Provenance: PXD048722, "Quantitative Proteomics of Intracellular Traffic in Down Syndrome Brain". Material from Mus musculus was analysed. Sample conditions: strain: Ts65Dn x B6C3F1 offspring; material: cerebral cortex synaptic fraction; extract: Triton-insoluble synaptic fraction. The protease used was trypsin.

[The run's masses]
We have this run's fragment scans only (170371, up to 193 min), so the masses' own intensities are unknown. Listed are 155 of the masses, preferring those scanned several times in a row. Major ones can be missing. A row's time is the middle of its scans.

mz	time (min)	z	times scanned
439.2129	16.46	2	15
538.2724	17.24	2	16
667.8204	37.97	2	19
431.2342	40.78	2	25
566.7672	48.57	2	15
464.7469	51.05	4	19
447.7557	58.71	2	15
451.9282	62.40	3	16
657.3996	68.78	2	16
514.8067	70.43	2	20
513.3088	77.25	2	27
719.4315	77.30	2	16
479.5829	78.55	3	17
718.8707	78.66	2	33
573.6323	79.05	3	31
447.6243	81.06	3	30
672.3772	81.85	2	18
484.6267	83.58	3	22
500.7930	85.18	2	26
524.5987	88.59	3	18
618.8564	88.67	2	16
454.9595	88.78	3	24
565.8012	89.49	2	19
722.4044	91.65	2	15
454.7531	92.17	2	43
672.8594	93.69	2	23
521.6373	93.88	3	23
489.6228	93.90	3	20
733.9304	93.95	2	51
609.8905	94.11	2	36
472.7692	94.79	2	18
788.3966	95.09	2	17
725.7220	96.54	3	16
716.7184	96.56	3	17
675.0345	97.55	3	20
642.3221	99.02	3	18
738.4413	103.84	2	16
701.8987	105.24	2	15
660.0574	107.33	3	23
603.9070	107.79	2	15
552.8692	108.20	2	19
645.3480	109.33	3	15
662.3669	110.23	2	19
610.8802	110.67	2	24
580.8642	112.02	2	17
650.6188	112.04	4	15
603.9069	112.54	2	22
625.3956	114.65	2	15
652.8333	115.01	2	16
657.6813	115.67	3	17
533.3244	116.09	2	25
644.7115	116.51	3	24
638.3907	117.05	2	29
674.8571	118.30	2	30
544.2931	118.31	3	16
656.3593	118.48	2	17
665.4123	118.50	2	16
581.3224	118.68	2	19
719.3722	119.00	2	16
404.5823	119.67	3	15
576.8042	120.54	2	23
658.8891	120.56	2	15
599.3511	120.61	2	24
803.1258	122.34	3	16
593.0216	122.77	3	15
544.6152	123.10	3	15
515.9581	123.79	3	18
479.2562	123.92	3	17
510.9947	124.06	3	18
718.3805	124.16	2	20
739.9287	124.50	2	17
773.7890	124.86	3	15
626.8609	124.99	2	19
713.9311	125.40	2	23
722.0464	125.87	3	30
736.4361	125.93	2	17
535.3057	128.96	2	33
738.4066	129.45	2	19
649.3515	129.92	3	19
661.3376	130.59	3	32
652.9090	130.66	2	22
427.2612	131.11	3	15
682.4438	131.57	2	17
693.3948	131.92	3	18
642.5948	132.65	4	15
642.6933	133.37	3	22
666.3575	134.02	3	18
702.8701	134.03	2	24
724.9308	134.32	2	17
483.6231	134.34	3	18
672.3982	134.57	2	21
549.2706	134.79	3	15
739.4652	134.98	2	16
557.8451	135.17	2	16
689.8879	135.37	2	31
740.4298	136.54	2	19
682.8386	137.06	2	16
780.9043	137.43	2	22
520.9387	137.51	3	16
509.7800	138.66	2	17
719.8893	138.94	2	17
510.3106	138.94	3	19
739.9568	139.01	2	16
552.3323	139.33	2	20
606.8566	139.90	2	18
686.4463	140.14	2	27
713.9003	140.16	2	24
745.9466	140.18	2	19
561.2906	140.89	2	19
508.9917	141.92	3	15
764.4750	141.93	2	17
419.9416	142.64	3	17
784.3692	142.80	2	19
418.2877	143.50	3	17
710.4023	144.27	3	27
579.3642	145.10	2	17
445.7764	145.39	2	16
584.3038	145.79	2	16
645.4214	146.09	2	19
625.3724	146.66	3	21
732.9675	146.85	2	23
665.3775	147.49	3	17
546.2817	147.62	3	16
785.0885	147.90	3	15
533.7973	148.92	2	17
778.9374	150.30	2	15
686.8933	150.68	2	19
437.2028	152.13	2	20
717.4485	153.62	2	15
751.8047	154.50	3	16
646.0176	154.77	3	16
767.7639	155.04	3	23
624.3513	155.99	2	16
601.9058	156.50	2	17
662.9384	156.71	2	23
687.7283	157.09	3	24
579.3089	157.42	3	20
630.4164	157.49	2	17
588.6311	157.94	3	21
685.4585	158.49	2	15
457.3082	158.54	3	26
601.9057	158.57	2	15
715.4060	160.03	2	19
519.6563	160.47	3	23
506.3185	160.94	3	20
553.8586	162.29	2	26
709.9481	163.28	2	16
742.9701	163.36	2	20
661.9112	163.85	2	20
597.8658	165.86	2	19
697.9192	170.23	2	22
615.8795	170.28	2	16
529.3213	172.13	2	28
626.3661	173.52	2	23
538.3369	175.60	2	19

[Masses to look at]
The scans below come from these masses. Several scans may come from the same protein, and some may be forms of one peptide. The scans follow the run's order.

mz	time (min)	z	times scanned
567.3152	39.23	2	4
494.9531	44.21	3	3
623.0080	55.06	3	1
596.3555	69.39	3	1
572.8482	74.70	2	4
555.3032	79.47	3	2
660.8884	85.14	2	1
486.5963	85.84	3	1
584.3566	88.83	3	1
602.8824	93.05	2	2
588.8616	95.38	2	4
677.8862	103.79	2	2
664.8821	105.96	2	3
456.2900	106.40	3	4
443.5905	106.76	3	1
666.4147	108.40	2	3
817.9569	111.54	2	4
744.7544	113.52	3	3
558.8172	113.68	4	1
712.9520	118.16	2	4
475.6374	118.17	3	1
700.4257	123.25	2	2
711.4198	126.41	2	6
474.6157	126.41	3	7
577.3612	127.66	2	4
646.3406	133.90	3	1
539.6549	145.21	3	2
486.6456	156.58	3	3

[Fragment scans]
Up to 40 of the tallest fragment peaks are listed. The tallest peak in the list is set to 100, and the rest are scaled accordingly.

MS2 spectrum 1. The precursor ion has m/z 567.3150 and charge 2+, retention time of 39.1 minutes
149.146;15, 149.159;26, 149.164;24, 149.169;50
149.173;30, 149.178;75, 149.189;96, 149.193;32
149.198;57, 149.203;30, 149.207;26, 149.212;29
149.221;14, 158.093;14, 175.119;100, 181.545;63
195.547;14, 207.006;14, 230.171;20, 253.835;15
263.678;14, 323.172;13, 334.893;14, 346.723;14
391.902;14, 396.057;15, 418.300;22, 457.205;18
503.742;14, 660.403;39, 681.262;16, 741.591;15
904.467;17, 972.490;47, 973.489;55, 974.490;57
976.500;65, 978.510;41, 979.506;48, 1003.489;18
Plausible peptides: no peptide assigned

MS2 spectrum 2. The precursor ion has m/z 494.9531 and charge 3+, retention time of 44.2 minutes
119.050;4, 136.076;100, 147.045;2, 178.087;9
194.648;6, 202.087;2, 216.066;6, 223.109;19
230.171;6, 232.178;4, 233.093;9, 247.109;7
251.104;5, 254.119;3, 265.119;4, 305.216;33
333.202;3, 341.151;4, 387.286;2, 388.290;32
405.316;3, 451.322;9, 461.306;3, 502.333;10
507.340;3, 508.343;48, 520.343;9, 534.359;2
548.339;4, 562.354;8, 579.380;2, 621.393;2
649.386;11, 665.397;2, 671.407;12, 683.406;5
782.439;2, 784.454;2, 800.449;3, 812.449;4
Plausible peptides:
- YSK[TMTpro]EYGK[TMTpro]: 99%
Marked peaks:
* 136.076 = imm. Y
* 508.343 = y2+
* 305.216 = whole tag
* 223.109 = a2+
* 671.407 = y3+
* 649.386 = SK[TMTpro]E internal
* 502.333 = SK[TMTpro]-H2O internal
* 520.343 = SK[TMTpro] internal
* 451.322 = y1+
* 233.093 = b2-H2O+
* 562.354 = K[TMTpro]E internal
* 251.104 = b2+
* 683.406 = b3+
* 812.449 = b4+
* 333.202 = b3-H2O++
* 800.449 = y4+
* 784.454 = a4+
* 782.439 = y4-H2O+
* 534.359 = K[TMTpro]E-CO internal
* 665.397 = b3-H2O+

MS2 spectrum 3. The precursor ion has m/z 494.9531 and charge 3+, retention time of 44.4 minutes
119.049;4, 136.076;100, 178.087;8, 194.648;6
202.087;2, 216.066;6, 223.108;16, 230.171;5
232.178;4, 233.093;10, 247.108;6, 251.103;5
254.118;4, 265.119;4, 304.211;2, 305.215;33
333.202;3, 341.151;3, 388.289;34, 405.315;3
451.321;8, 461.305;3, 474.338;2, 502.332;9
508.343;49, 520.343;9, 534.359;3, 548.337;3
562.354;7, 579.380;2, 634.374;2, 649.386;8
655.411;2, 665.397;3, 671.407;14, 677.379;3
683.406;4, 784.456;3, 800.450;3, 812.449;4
Same precursor as scan 2 and at about the same time. The peaks in common include scan 2's b2+, b3+, b4+, y1+, y2+, y3+ and y4+.
Plausible peptides:
- YSK[TMTpro]EYGK[TMTpro]: 99%
Marked peaks:
* 136.076 = imm. Y
* 508.343 = y2+
* 305.215 = whole tag
* 223.108 = a2+
* 671.407 = y3+
* 233.093 = b2-H2O+
* 520.343 = SK[TMTpro] internal
* 502.332 = SK[TMTpro]-H2O internal
* 649.386 = SK[TMTpro]E internal
* 451.321 = y1+
* 562.354 = K[TMTpro]E internal
* 251.103 = b2+
* 812.449 = b4+
* 683.406 = b3+
* 333.202 = b3-H2O++
* 800.450 = y4+
* 784.456 = a4+
* 665.397 = b3-H2O+
* 534.359 = K[TMTpro]E-CO internal
* 655.411 = a3+

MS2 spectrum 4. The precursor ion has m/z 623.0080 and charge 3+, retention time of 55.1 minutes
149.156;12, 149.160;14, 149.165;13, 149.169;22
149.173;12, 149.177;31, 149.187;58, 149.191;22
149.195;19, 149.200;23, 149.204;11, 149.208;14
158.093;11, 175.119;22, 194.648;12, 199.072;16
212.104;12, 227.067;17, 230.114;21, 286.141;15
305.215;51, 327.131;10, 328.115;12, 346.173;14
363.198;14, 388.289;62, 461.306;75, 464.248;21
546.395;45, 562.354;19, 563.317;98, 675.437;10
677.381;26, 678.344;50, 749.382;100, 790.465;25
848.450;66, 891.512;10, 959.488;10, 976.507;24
Plausible peptides:
- LK[TMTpro]EDTQVADVTTSR: 99%
Marked peaks:
* 749.382 = y7+
* 563.317 = y5+
* 848.450 = y8+
* 305.215 = whole tag
* 678.344 = y6+
* 546.395 = b2+
* 677.381 = K[TMTpro]ED internal
* 790.465 = b4+
* 976.507 = y9+
* 175.119 = y1+
* 464.248 = y4+
* 230.114 = TQ internal
* 562.354 = K[TMTpro]E internal
* 286.141 = VAD internal
* 346.173 = y3-NH3+
* 363.198 = y3+
* 212.104 = TQ-H2O internal
* 158.093 = y1-NH3+
* 675.437 = b3+
* 891.512 = b5+
* 959.488 = y9-NH3+

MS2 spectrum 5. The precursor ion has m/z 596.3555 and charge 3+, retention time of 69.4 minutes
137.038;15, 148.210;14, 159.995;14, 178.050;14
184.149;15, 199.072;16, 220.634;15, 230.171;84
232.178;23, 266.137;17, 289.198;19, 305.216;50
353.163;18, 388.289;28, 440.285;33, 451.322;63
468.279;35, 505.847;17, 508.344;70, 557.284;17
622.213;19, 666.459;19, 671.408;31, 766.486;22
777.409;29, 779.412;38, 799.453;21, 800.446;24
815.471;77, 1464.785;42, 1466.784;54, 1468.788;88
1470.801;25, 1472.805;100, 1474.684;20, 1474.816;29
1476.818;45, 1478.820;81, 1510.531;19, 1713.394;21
Relative to scan 2, the neutral mass is about 304.21 Da heavier. The peaks in common include scan 2's y1+, y2+, y3+ and y4+.
Plausible peptides:
- [TMTpro]-YSK[TMTpro]EYGK[TMTpro]: 99%
Marked peaks:
* 508.344 = y2+
* 451.322 = y1+
* 305.216 = whole tag
* 468.279 = b1+
* 440.285 = a1+
* 671.408 = y3+
* 800.446 = y4+

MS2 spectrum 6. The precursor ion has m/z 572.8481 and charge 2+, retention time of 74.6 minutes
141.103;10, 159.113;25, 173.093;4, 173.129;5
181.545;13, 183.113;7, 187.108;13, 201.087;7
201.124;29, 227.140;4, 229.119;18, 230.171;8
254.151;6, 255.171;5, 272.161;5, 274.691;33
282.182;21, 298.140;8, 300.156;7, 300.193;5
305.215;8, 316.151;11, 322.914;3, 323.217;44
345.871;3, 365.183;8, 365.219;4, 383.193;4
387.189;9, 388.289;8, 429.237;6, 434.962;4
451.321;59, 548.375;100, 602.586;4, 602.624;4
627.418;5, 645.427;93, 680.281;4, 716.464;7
Plausible peptides:
- LSVEAPPK[TMTpro]: 99%
Marked peaks:
* 548.375 = y2+
* 645.427 = y3+
* 451.321 = y1+
* 201.124 = b2+
* 159.113 = SV-CO internal
* 282.182 = b3-H2O+
* 229.119 = VE internal
* 187.108 = SV internal
* 316.151 = SVE internal
* 387.189 = SVEA internal
* 298.140 = EAP internal
* 305.215 = whole tag
* 716.464 = y4+
* 300.156 = VEA internal
* 201.087 = EA internal
* 183.113 = b2-H2O+
* 429.237 = b4+
* 627.418 = y3-H2O+
* 173.129 = a2+
* 300.193 = b3+
* 173.093 = EA-CO internal

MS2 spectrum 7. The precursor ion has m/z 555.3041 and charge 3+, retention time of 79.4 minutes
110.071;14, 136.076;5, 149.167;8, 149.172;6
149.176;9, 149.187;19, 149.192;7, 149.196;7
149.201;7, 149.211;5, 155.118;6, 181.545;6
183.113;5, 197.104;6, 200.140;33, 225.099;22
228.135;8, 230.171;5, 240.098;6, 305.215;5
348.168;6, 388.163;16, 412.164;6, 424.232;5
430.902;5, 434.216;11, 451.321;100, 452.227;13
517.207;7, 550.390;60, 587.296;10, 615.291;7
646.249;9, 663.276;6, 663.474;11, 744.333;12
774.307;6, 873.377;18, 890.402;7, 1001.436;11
Plausible peptides:
- NISHYEEQLVK[TMTpro]: 99%
Marked peaks:
* 451.321 = y1+
* 550.390 = y2+
* 200.140 = a2+
* 225.099 = SH internal
* 873.377 = b7+
* 388.163 = SHY internal
* 110.071 = imm. H
* 452.227 = b4+
* 744.333 = b6+
* 1001.436 = b8+
* 663.474 = y3+
* 434.216 = b4-H2O+
* 587.296 = a5+
* 228.135 = b2+
* 517.207 = SHYE internal
* 615.291 = b5+
* 197.104 = SH-CO internal
* 305.215 = whole tag
* 424.232 = a4+
* 136.076 = imm. Y

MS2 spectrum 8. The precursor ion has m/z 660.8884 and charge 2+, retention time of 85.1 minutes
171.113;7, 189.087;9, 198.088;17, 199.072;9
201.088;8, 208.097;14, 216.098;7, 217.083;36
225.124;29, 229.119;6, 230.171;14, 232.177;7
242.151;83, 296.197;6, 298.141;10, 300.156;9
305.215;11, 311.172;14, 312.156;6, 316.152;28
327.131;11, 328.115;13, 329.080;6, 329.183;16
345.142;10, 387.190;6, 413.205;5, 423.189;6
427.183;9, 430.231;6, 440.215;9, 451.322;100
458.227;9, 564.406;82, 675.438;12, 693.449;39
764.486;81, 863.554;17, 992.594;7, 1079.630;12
Plausible peptides:
- LQSEVAELK[TMTpro]: 99%
Marked peaks:
* 451.322 = y1+
* 242.151 = b2+
* 564.406 = y2+
* 764.486 = y4+
* 693.449 = y3+
* 217.083 = SE internal
* 225.124 = b2-NH3+
* 316.152 = SEV internal
* 198.088 = QS-H2O internal
* 863.554 = y5+
* 329.183 = b3+
* 311.172 = b3-H2O+
* 1079.630 = y7+
* 675.438 = y3-H2O+
* 327.131 = QSE-H2O internal
* 305.215 = whole tag
* 298.141 = SEV-H2O internal
* 345.142 = QSE internal
* 440.215 = b4-H2O+
* 300.156 = EVA internal
* 199.072 = SE-H2O internal
* 458.227 = b4+
* 189.087 = SE-CO internal
* 201.088 = AE internal
* 216.098 = QS internal
* 171.113 = VA internal
* 992.594 = y6+
* 312.156 = b3-NH3+
* 430.231 = a4+
* 229.119 = EV internal
* 387.190 = SEVA internal

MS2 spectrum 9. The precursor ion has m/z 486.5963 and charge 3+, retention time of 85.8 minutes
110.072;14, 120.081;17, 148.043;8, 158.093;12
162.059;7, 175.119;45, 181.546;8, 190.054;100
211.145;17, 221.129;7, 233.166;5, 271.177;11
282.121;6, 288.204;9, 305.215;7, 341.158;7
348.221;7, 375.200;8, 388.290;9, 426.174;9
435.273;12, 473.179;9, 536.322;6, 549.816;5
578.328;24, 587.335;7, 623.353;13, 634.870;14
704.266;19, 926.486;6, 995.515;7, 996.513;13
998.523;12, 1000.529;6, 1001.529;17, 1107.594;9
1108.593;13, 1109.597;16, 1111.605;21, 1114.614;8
Plausible peptides:
- [Acetyl]-M[Oxidation]LGSGFK[TMTpro]AER: 99%
Marked peaks:
* 190.054 = b1+
* 175.119 = y1+
* 578.328 = y8++
* 120.081 = imm. F
* 634.870 = y9++
* 158.093 = y1-NH3+
* 375.200 = y3+
* 162.059 = a1+
* 305.215 = whole tag
* 549.816 = y7++

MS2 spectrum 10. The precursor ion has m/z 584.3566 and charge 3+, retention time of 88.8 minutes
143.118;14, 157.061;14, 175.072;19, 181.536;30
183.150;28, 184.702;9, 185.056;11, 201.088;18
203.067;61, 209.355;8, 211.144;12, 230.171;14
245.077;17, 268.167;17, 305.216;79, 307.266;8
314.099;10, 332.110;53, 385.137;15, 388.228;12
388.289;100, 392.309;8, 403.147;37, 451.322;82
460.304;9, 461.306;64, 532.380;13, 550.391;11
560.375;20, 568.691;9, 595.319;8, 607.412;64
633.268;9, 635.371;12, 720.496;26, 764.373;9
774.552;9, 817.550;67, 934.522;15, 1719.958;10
Plausible peptides:
- SDEAVK[TMTpro]PLGVK[TMTpro]: 99%
Marked peaks:
* 451.322 = y1+
* 305.216 = whole tag
* 817.550 = y5+
* 607.412 = y3+
* 203.067 = b2+
* 332.110 = b3+
* 403.147 = b4+
* 183.150 = PL-CO internal
* 720.496 = y4+
* 175.072 = a2+
* 201.088 = EA internal
* 268.167 = PLG internal
* 245.077 = DE internal
* 385.137 = b4-H2O+
* 934.522 = b6+
* 532.380 = y2-H2O+
* 211.144 = PL internal
* 185.056 = b2-H2O+
* 550.391 = y2+
* 314.099 = b3-H2O+

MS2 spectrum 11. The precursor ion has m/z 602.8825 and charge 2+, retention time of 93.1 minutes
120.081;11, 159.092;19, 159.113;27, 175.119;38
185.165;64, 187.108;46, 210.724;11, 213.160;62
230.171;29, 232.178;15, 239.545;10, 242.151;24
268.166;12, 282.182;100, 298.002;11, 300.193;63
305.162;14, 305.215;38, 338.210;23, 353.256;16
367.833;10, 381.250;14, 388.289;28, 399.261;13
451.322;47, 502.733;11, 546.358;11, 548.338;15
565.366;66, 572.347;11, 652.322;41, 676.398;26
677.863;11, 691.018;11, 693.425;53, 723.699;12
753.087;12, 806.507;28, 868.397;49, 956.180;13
Plausible peptides:
- LVSVLQNK[TMTpro]: 99%
Marked peaks:
* 282.182 = b3-H2O+
* 565.366 = y2+
* 185.165 = a2+
* 300.193 = b3+
* 213.160 = b2+
* 693.425 = y3+
* 451.322 = y1+
* 187.108 = VS internal
* 305.215 = whole tag
* 806.507 = y4+
* 159.113 = VS-CO internal
* 676.398 = y3-NH3+
* 242.151 = LQ internal
* 548.338 = y2-NH3+
* 381.250 = b4-H2O+
* 399.261 = b4+

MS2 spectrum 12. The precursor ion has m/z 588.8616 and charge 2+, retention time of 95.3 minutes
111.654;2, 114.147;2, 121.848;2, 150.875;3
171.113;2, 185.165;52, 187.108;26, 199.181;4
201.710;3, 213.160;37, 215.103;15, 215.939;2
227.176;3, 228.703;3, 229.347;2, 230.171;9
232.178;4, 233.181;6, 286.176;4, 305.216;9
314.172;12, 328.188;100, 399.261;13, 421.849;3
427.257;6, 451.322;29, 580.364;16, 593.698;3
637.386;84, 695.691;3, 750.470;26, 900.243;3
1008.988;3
Plausible peptides:
- IVDVIGEK[TMTpro]: 99%
Marked peaks:
* 328.188 = b3+
* 637.386 = y3+
* 185.165 = a2+
* 213.160 = b2+
* 451.322 = y1+
* 750.470 = y4+
* 187.108 = VD-CO internal
* 580.364 = y2+
* 215.103 = VD internal
* 399.261 = a4+
* 314.172 = VDV internal
* 305.216 = whole tag
* 427.257 = b4+
* 171.113 = IG internal

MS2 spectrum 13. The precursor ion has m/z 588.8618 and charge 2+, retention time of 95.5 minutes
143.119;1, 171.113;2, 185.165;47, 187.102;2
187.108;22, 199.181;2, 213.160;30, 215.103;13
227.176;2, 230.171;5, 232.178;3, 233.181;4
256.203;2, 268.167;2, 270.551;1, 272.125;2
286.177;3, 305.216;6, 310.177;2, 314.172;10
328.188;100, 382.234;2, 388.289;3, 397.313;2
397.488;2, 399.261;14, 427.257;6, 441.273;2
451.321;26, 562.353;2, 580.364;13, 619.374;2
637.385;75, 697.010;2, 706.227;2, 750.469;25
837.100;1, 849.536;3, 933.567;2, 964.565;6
The same precursor as scan 12 and at about the same time. Recurring here: scan 12's b2+, b3+, b4+, y1+, y2+, y3+ and y4+.
Plausible peptides:
- IVDVIGEK[TMTpro]: 99%
Marked peaks:
* 328.188 = b3+
* 637.385 = y3+
* 185.165 = a2+
* 213.160 = b2+
* 451.321 = y1+
* 750.469 = y4+
* 187.108 = VD-CO internal
* 399.261 = a4+
* 580.364 = y2+
* 215.103 = VD internal
* 314.172 = VDV internal
* 964.565 = y6+
* 427.257 = b4+
* 305.216 = whole tag
* 849.536 = y5+
* 171.113 = IG internal
* 619.374 = y3-H2O+
* 562.353 = y2-H2O+
* 310.177 = b3-H2O+
* 143.119 = IG-CO internal

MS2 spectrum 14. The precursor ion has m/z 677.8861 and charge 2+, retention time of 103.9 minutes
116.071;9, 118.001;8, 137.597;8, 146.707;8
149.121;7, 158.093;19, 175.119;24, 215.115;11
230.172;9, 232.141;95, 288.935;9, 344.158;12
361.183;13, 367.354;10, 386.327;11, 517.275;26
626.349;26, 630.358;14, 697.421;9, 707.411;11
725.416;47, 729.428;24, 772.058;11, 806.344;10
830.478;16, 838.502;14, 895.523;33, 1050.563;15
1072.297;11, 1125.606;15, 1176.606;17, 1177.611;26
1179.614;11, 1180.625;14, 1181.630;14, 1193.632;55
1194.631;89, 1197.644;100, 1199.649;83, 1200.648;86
Plausible peptides:
- [TMTpro]-GYTVLGVEGR: 99%
Marked peaks:
* 232.141 = y2+
* 725.416 = b4+
* 895.523 = b6+
* 517.275 = y5+
* 626.349 = b3+
* 729.428 = y7+
* 175.119 = y1+
* 158.093 = y1-NH3+
* 830.478 = y8+
* 630.358 = y6+
* 838.502 = b5+
* 361.183 = y3+
* 344.158 = y3-NH3+
* 215.115 = y2-NH3+
* 707.411 = b4-H2O+
* 697.421 = a4+

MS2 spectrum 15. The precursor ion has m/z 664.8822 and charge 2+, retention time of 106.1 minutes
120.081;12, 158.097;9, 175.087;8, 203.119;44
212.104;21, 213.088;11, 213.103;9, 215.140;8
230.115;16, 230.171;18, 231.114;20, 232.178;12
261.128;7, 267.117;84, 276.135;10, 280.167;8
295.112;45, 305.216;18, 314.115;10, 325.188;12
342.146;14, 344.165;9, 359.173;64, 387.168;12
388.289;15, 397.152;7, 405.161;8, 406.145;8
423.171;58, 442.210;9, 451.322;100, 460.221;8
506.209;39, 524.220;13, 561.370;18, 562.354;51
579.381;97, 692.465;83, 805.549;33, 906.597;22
Plausible peptides:
- M[Oxidation]FQTLIQK[TMTpro]: 99%
Marked peaks:
* 451.322 = y1+
* 579.381 = y2+
* 267.117 = a2+
* 692.465 = y3+
* 359.173 = b3-CH4SO+
* 423.171 = b3+
* 562.354 = y2-NH3+
* 295.112 = b2+
* 506.209 = b4-H2O+
* 805.549 = y4+
* 906.597 = y5+
* 212.104 = QT-H2O internal
* 231.114 = b2-CH4SO+
* 561.370 = y2-H2O+
* 305.216 = whole tag
* 230.115 = QT internal
* 524.220 = b4+
* 120.081 = imm. F
* 276.135 = FQ internal
* 405.161 = b3-H2O+
* 406.145 = b3-NH3+
* 215.140 = TL internal
* 460.221 = b4-CH4SO+

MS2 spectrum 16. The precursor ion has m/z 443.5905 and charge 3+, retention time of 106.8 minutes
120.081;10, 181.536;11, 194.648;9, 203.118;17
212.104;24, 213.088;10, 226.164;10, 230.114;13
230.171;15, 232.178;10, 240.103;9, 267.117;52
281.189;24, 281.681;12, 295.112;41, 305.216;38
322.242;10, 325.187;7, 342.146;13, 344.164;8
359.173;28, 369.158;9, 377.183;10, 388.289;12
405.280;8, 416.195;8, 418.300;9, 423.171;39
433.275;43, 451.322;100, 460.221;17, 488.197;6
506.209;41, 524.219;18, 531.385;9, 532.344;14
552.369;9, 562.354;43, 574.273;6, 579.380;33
Same neutral mass as scan 15, in a different charge state. Shared peaks include scan 15's b2+, b3+, b4+, y1+ and y2+.
Plausible peptides:
- M[Oxidation]FQTLIQK[TMTpro]: 99%
Marked peaks:
* 451.322 = y1+
* 267.117 = a2+
* 562.354 = y2-NH3+
* 295.112 = b2+
* 506.209 = b4-H2O+
* 423.171 = b3+
* 305.216 = whole tag
* 579.380 = y2+
* 359.173 = b3-CH4SO+
* 212.104 = QT-H2O internal
* 524.219 = b4+
* 460.221 = b4-CH4SO+
* 230.114 = QT internal
* 281.681 = y2-NH3++
* 120.081 = imm. F
* 377.183 = FQT internal
* 226.164 = y1++

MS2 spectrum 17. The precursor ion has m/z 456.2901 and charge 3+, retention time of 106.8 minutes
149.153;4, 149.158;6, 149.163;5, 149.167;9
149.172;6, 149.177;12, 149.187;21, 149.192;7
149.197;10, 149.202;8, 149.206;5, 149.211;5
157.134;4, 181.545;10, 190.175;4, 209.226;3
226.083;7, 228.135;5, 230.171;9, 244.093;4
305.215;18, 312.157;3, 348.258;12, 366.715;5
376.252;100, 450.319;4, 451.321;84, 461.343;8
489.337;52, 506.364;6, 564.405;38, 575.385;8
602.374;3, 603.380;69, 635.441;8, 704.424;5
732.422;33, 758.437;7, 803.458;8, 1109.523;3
Plausible peptides:
- [TMTpro]-ALNEALK[TMTpro]: 98%
Marked peaks:
* 376.252 = b1+
* 451.321 = y1+
* 603.380 = b3+
* 489.337 = b2+
* 564.405 = y2+
* 732.422 = b4+
* 305.215 = whole tag
* 348.258 = a1+
* 803.458 = b5+
* 635.441 = y3+
* 461.343 = a2+
* 575.385 = a3+
* 226.083 = NE-H2O internal
* 228.135 = LN internal
* 704.424 = a4+
* 244.093 = NE internal

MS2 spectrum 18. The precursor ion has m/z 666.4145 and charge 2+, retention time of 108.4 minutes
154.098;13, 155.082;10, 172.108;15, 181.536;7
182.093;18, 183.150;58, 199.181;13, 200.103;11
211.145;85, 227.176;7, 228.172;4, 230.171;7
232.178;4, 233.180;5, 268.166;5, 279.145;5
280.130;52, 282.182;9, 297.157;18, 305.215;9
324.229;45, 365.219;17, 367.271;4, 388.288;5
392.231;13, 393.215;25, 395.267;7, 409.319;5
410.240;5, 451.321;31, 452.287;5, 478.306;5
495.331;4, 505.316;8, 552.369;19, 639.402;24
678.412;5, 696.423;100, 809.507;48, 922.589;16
Plausible peptides:
- QAPLLIGSTK[TMTpro]: 99%
Marked peaks:
* 696.423 = y4+
* 211.145 = PL internal
* 183.150 = PL-CO internal
* 280.130 = b3-NH3+
* 809.507 = y5+
* 324.229 = PLL internal
* 451.321 = y1+
* 393.215 = b4-NH3+
* 639.402 = y3+
* 552.369 = y2+
* 297.157 = b3+
* 182.093 = b2-H2O+
* 922.589 = y6+
* 172.108 = a2+
* 199.181 = LL-CO internal
* 392.231 = b4-H2O+
* 200.103 = b2+
* 282.182 = APL internal
* 305.215 = whole tag
* 505.316 = b5-H2O+
* 395.267 = APLL internal
* 227.176 = LL internal
* 678.412 = y4-H2O+
* 410.240 = b4+
* 279.145 = b3-H2O+

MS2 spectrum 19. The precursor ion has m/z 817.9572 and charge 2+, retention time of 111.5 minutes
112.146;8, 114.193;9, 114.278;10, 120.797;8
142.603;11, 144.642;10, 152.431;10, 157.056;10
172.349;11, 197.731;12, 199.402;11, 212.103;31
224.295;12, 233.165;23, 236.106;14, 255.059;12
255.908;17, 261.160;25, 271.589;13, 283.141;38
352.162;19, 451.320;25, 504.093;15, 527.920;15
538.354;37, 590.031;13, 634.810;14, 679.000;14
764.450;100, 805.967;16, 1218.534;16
Plausible peptides: unknown

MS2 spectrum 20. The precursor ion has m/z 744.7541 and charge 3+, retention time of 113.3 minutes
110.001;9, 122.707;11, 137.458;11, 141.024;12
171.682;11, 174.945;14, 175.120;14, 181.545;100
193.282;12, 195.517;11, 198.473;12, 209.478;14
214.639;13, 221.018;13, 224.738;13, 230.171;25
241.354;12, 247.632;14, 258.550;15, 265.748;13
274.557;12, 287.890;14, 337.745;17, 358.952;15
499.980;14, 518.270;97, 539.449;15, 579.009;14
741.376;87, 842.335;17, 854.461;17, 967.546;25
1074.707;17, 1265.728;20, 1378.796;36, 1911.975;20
Plausible peptides:
- [TMTpro]-GTYDILVTK[TMTpro]DNQTR: 90%
Marked peaks:
* 518.270 = y4+
* 741.376 = b4+
* 1378.796 = y9+
* 967.546 = b6+
* 1265.728 = y8+
* 854.461 = b5+
* 175.120 = y1+

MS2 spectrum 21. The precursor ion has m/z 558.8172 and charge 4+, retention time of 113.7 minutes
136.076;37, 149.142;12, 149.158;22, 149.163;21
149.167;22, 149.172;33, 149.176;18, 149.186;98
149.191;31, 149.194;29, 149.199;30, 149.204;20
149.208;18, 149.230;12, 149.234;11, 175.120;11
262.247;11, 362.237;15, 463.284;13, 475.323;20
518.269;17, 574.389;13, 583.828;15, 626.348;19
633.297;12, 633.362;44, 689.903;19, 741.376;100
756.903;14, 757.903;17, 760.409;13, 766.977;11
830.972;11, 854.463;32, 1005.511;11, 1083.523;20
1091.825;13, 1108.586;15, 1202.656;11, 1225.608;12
Same neutral mass as scan 20, in a different charge state and at about the same time. Recurring here: scan 20's b4+, b5+, y1+ and y4+.
Plausible peptides:
- [TMTpro]-GTYDILVTK[TMTpro]DNQTR: 99%
Marked peaks:
* 741.376 = b4+
* 633.362 = y8++
* 136.076 = imm. Y
* 854.463 = b5+
* 626.348 = b3+
* 689.903 = y9++
* 518.269 = y4+
* 362.237 = b1+
* 583.828 = y7++
* 463.284 = b2+
* 633.297 = y5+
* 175.120 = y1+

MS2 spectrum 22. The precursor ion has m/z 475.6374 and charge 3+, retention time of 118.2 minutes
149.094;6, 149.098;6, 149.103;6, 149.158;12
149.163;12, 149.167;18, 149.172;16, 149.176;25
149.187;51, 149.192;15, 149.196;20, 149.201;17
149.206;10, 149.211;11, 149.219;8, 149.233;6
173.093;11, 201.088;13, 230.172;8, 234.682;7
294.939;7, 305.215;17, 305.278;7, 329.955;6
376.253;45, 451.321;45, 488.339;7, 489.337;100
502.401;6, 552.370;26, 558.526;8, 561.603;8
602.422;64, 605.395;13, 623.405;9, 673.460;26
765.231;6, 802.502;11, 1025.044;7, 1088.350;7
Plausible peptides:
- [TMTpro]-ALIAEATK[TMTpro]: 99%
Marked peaks:
* 489.337 = b2+
* 602.422 = b3+
* 451.321 = y1+
* 376.253 = b1+
* 673.460 = b4+
* 552.370 = y2+
* 305.215 = whole tag
* 201.088 = AE internal
* 605.395 = y3-H2O+
* 802.502 = b5+
* 173.093 = AT internal
* 623.405 = y3+

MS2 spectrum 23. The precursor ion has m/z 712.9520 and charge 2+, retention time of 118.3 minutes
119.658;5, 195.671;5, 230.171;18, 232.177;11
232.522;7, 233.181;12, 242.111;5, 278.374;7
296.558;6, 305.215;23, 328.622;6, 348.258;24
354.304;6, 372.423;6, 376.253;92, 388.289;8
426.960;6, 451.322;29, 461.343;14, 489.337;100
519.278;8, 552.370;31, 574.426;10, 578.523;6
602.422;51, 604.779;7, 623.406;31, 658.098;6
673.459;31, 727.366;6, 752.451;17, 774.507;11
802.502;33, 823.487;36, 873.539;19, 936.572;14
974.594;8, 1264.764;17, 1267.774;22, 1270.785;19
The same neutral mass as scan 22, in a different charge state and at about the same time. The peaks in common include scan 22's b1+, b2+, b3+, b4+, b5+, y1+, y2+ and y3+.
Plausible peptides:
- [TMTpro]-ALIAEATK[TMTpro]: 99%
Marked peaks:
* 489.337 = b2+
* 376.253 = b1+
* 602.422 = b3+
* 823.487 = y5+
* 802.502 = b5+
* 552.370 = y2+
* 623.406 = y3+
* 673.459 = b4+
* 451.322 = y1+
* 348.258 = a1+
* 305.215 = whole tag
* 873.539 = b6+
* 752.451 = y4+
* 461.343 = a2+
* 936.572 = y6+
* 774.507 = a5+
* 574.426 = a3+
* 974.594 = b7+

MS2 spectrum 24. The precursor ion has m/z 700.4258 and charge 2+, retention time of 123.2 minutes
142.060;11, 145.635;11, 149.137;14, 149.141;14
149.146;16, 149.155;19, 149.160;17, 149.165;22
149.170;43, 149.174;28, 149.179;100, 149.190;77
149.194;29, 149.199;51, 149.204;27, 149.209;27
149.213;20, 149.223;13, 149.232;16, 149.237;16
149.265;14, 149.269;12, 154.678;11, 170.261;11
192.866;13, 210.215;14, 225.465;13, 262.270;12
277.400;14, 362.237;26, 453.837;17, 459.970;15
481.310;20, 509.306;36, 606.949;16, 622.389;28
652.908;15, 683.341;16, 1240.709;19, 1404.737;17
Plausible peptides:
- [TMTpro]-GFLPETK[TMTpro]: 70%
Marked peaks:
* 509.306 = b2+
* 622.389 = b3+
* 362.237 = b1+
* 481.310 = a2+

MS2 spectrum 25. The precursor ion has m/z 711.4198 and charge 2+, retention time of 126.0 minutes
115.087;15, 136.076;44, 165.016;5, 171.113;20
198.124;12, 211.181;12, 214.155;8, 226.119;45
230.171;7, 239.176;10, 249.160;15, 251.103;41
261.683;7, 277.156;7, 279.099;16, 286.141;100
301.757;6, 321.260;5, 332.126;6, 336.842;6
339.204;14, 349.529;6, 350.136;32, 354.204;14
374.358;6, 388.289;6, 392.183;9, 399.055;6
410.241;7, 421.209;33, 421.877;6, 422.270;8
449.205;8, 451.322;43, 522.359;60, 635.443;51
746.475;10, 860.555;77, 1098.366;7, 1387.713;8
Plausible peptides:
- VADYIPQLAK[TMTpro]: 99%
Marked peaks:
* 286.141 = b3+
* 860.555 = y5+
* 522.359 = y2+
* 635.443 = y3+
* 226.119 = PQ internal
* 136.076 = imm. Y
* 451.322 = y1+
* 251.103 = DY-CO internal
* 421.209 = a4+
* 350.136 = ADY internal
* 171.113 = b2+
* 279.099 = DY internal
* 249.160 = YI-CO internal
* 339.204 = IPQ internal
* 198.124 = PQ-CO internal
* 746.475 = y4-NH3+
* 392.183 = DYI internal
* 449.205 = b4+
* 422.270 = y5-NH3++
* 410.241 = PQLA internal
* 277.156 = YI internal

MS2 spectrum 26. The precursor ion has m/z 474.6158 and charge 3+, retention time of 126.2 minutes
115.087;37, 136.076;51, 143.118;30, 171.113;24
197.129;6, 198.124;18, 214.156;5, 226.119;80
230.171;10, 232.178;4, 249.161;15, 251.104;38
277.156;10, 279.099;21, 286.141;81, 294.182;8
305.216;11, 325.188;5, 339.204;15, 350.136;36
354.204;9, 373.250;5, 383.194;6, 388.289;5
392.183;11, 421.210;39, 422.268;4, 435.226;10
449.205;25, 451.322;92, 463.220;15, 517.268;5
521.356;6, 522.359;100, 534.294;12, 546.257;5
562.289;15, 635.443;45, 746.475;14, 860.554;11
The same neutral mass as scan 25, at another charge and at about the same time. Recurring here: that scan's b2+, b3+, b4+, y1+, y2+, y3+ and y5+.
Plausible peptides:
- VADYIPQLAK[TMTpro]: 99%
Marked peaks:
* 522.359 = y2+
* 451.322 = y1+
* 286.141 = b3+
* 226.119 = PQ internal
* 136.076 = imm. Y
* 635.443 = y3+
* 421.210 = a4+
* 251.104 = DY-CO internal
* 350.136 = ADY internal
* 143.118 = a2+
* 449.205 = b4+
* 171.113 = b2+
* 279.099 = DY internal
* 198.124 = PQ-CO internal
* 562.289 = b5+
* 339.204 = IPQ internal
* 249.161 = YI-CO internal
* 463.220 = ADYI internal
* 746.475 = y4-NH3+
* 534.294 = a5+
* 305.216 = whole tag
* 860.554 = y5+
* 392.183 = DYI internal
* 277.156 = YI internal
* 422.268 = y5-NH3++

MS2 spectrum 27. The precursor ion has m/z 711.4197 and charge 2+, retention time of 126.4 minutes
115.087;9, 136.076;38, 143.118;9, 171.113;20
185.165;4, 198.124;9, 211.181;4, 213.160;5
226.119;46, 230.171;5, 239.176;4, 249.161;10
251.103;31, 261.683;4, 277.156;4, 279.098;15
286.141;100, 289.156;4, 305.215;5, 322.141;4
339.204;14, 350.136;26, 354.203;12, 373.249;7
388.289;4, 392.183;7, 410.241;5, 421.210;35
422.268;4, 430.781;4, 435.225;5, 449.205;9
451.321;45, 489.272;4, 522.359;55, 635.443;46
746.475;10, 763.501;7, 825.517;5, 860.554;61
Same precursor as scan 25 and at about the same time. Shared peaks include scan 25's b2+, b3+, b4+, y1+, y2+, y3+ and y5+.
Plausible peptides:
- VADYIPQLAK[TMTpro]: 99%
Marked peaks:
* 286.141 = b3+
* 860.554 = y5+
* 522.359 = y2+
* 635.443 = y3+
* 226.119 = PQ internal
* 451.321 = y1+
* 136.076 = imm. Y
* 421.210 = a4+
* 251.103 = DY-CO internal
* 350.136 = ADY internal
* 171.113 = b2+
* 279.098 = DY internal
* 339.204 = IPQ internal
* 249.161 = YI-CO internal
* 746.475 = y4-NH3+
* 143.118 = a2+
* 198.124 = PQ-CO internal
* 449.205 = b4+
* 392.183 = DYI internal
* 763.501 = y4+
* 410.241 = PQLA internal
* 305.215 = whole tag
* 430.781 = y5++
* 277.156 = YI internal
* 422.268 = y5-NH3++

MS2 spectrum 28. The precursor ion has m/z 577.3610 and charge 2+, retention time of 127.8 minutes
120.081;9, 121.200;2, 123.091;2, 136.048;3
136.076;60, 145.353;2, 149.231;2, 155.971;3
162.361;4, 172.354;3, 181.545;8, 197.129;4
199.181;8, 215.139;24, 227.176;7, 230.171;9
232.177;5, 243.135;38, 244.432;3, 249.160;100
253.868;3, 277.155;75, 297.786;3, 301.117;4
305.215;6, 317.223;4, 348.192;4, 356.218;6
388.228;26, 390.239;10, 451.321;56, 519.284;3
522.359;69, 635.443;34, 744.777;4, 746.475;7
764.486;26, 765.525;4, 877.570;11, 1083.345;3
Plausible peptides:
- YLIEIAK[TMTpro]: 98%
Marked peaks:
* 249.160 = a2+
* 277.155 = b2+
* 522.359 = y2+
* 136.076 = imm. Y
* 451.321 = y1+
* 243.135 = IE internal
* 635.443 = y3+
* 764.486 = y4+
* 215.139 = IE-CO internal
* 877.570 = y5+
* 390.239 = b3+
* 199.181 = LI-CO internal
* 746.475 = y4-H2O+
* 227.176 = LI internal
* 305.215 = whole tag
* 356.218 = LIE internal
* 519.284 = b4+

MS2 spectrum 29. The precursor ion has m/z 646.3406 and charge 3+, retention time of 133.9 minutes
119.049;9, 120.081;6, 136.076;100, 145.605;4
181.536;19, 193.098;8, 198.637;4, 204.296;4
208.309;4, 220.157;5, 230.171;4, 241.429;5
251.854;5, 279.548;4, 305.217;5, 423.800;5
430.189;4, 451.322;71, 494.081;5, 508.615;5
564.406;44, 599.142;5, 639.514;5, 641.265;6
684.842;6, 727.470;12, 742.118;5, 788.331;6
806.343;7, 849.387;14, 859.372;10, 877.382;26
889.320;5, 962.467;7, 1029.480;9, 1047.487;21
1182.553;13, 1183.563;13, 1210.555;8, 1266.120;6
Plausible peptides:
- ESGDRNFAIGYYLK[TMTpro]: 90%
Marked peaks:
* 136.076 = imm. Y
* 451.322 = y1+
* 564.406 = y2+
* 877.382 = b8+
* 1047.487 = b10+
* 849.387 = a8+
* 1183.563 = a11+ isotope
* 1182.553 = a11+
* 727.470 = y3+
* 859.372 = b8-H2O+
* 1029.480 = b10-H2O+
* 1210.555 = b11+
* 806.343 = b7+
* 788.331 = b7-H2O+
* 641.265 = b6-H2O+
* 120.081 = imm. F
* 305.217 = whole tag
* 430.189 = b8-H2O++

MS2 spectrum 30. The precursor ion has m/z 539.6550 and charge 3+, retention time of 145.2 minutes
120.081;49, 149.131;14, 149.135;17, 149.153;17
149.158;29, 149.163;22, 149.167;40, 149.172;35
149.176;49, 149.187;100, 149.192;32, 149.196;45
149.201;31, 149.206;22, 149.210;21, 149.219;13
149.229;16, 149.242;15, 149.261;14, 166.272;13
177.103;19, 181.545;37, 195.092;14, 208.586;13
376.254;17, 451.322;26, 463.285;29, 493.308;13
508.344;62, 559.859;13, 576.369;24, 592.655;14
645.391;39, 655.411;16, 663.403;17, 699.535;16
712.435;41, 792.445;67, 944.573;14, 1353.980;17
Plausible peptides:
- [TMTpro]-ASLSEIGFGK[TMTpro]: 99%
Marked peaks:
* 792.445 = b5+
* 508.344 = y2+
* 120.081 = imm. F
* 712.435 = y4+
* 645.391 = b4-H2O+
* 463.285 = b2+
* 451.322 = y1+
* 576.369 = b3+
* 663.403 = b4+
* 376.254 = b1+
* 655.411 = y3+

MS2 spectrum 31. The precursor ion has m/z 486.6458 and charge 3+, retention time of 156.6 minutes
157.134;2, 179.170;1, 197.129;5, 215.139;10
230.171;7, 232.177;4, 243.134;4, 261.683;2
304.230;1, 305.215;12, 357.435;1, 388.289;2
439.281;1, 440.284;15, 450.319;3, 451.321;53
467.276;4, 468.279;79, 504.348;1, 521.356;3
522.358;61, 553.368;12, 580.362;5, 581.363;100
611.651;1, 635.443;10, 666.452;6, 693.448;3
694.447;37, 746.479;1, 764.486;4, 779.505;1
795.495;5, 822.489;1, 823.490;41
Relative to scan 28, the neutral mass is about 304.21 Da heavier. Shared peaks include scan 28's y1+, y2+, y3+ and y4+. Moved by the same mass: scan 28's b2+ to 581.363, b3+ to 694.447, b4+ to 823.490.
Plausible peptides:
- [TMTpro]-YLIEIAK[TMTpro]: 99%
Marked peaks:
* 581.363 = b2+
* 468.279 = b1+
* 522.358 = y2+
* 451.321 = y1+
* 823.490 = b4+
* 694.447 = b3+
* 440.284 = a1+
* 305.215 = whole tag
* 553.368 = a2+
* 635.443 = y3+
* 215.139 = IE-CO internal
* 666.452 = a3+
* 795.495 = a4+
* 764.486 = y4+
* 243.134 = IE internal
* 261.683 = y2++
* 746.479 = y4-H2O+
* 504.348 = y2-H2O+

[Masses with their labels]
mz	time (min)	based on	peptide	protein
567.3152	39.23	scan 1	unknown	-
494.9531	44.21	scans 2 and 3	YSK[TMTpro]EYGK[TMTpro]	Ist1
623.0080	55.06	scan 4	LK[TMTpro]EDTQVADVTTSR	Fasn
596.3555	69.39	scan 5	[TMTpro]-YSK[TMTpro]EYGK[TMTpro]	Ist1
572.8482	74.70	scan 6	LSVEAPPK[TMTpro]	Ist1
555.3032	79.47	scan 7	NISHYEEQLVK[TMTpro]	Prkar2a
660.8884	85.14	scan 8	LQSEVAELK[TMTpro]	Ist1
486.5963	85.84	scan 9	[Acetyl]-M[Oxidation]LGSGFK[TMTpro]AER	Ist1
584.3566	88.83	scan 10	SDEAVK[TMTpro]PLGVK[TMTpro]	Fasn
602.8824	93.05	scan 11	LVSVLQNK[TMTpro]	Aars1
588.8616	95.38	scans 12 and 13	IVDVIGEK[TMTpro]	Prkar2a
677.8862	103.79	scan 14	[TMTpro]-GYTVLGVEGR	Fasn
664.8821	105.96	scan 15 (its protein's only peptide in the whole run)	M[Oxidation]FQTLIQK[TMTpro]	Atp5mj (rests on one peptide)
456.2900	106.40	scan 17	[TMTpro]-ALNEALK[TMTpro]	Aars1 (or a close relative)
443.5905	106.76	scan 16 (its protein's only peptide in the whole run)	M[Oxidation]FQTLIQK[TMTpro]	Atp5mj (rests on one peptide)
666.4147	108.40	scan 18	QAPLLIGSTK[TMTpro]	Fasn
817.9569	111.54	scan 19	unknown	-
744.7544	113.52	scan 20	[TMTpro]-GTYDILVTK[TMTpro]DNQTR	Prkar2a
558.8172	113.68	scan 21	[TMTpro]-GTYDILVTK[TMTpro]DNQTR	Prkar2a
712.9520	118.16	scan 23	[TMTpro]-ALIAEATK[TMTpro]	Fasn
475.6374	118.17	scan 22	[TMTpro]-ALIAEATK[TMTpro]	Fasn
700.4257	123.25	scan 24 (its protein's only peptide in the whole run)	[TMTpro]-GFLPETK[TMTpro] (uncertain)	Mybbp1a, if the peptide is right (rests on one peptide)
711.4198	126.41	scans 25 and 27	VADYIPQLAK[TMTpro]	Gls
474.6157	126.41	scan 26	VADYIPQLAK[TMTpro]	Gls
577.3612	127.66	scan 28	YLIEIAK[TMTpro]	Ist1
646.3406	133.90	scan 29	ESGDRNFAIGYYLK[TMTpro]	Gls
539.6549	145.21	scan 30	[TMTpro]-ASLSEIGFGK[TMTpro]	Cdk17
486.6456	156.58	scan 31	[TMTpro]-YLIEIAK[TMTpro]	Ist1

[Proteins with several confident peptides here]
- Scans 2, 3, 5, 6, 8, 9, 28 and 31: 5 peptides of IST1 homolog (Ist1, Q9CX00). These scans cover residues 1-10, 110-118, 128-134, 152-159 and 165-171 of its 362 residues.
- Scans 4, 10, 14, 18, 22 and 23: 5 peptides of Fatty acid synthase (Fasn, P19096). These scans cover residues 317-326, 469-478, 523-533, 1070-1083 and 1947-1954 of its 2504 residues.
- Scans 7, 12, 13, 20 and 21: 3 peptides of cAMP-dependent protein kinase type II-alpha regulatory subunit (Prkar2a, P12367). These scans cover residues 179-192, 270-277 and 378-388 of its 401 residues.
- Scans 11 and 17: 2 peptides of Alanine--tRNA ligase, cytoplasmic (Aars1, Q8BGQ7). These scans cover residues 247-254 and 870-876 of its 968 residues. 1 of the peptides could also come from a close relative.
- Scans 25, 26, 27 and 29: 2 peptides of Glutaminase kidney isoform, mitochondrial (Gls, D3Z7P3). These scans cover residues 251-260 and 388-401 of its 674 residues.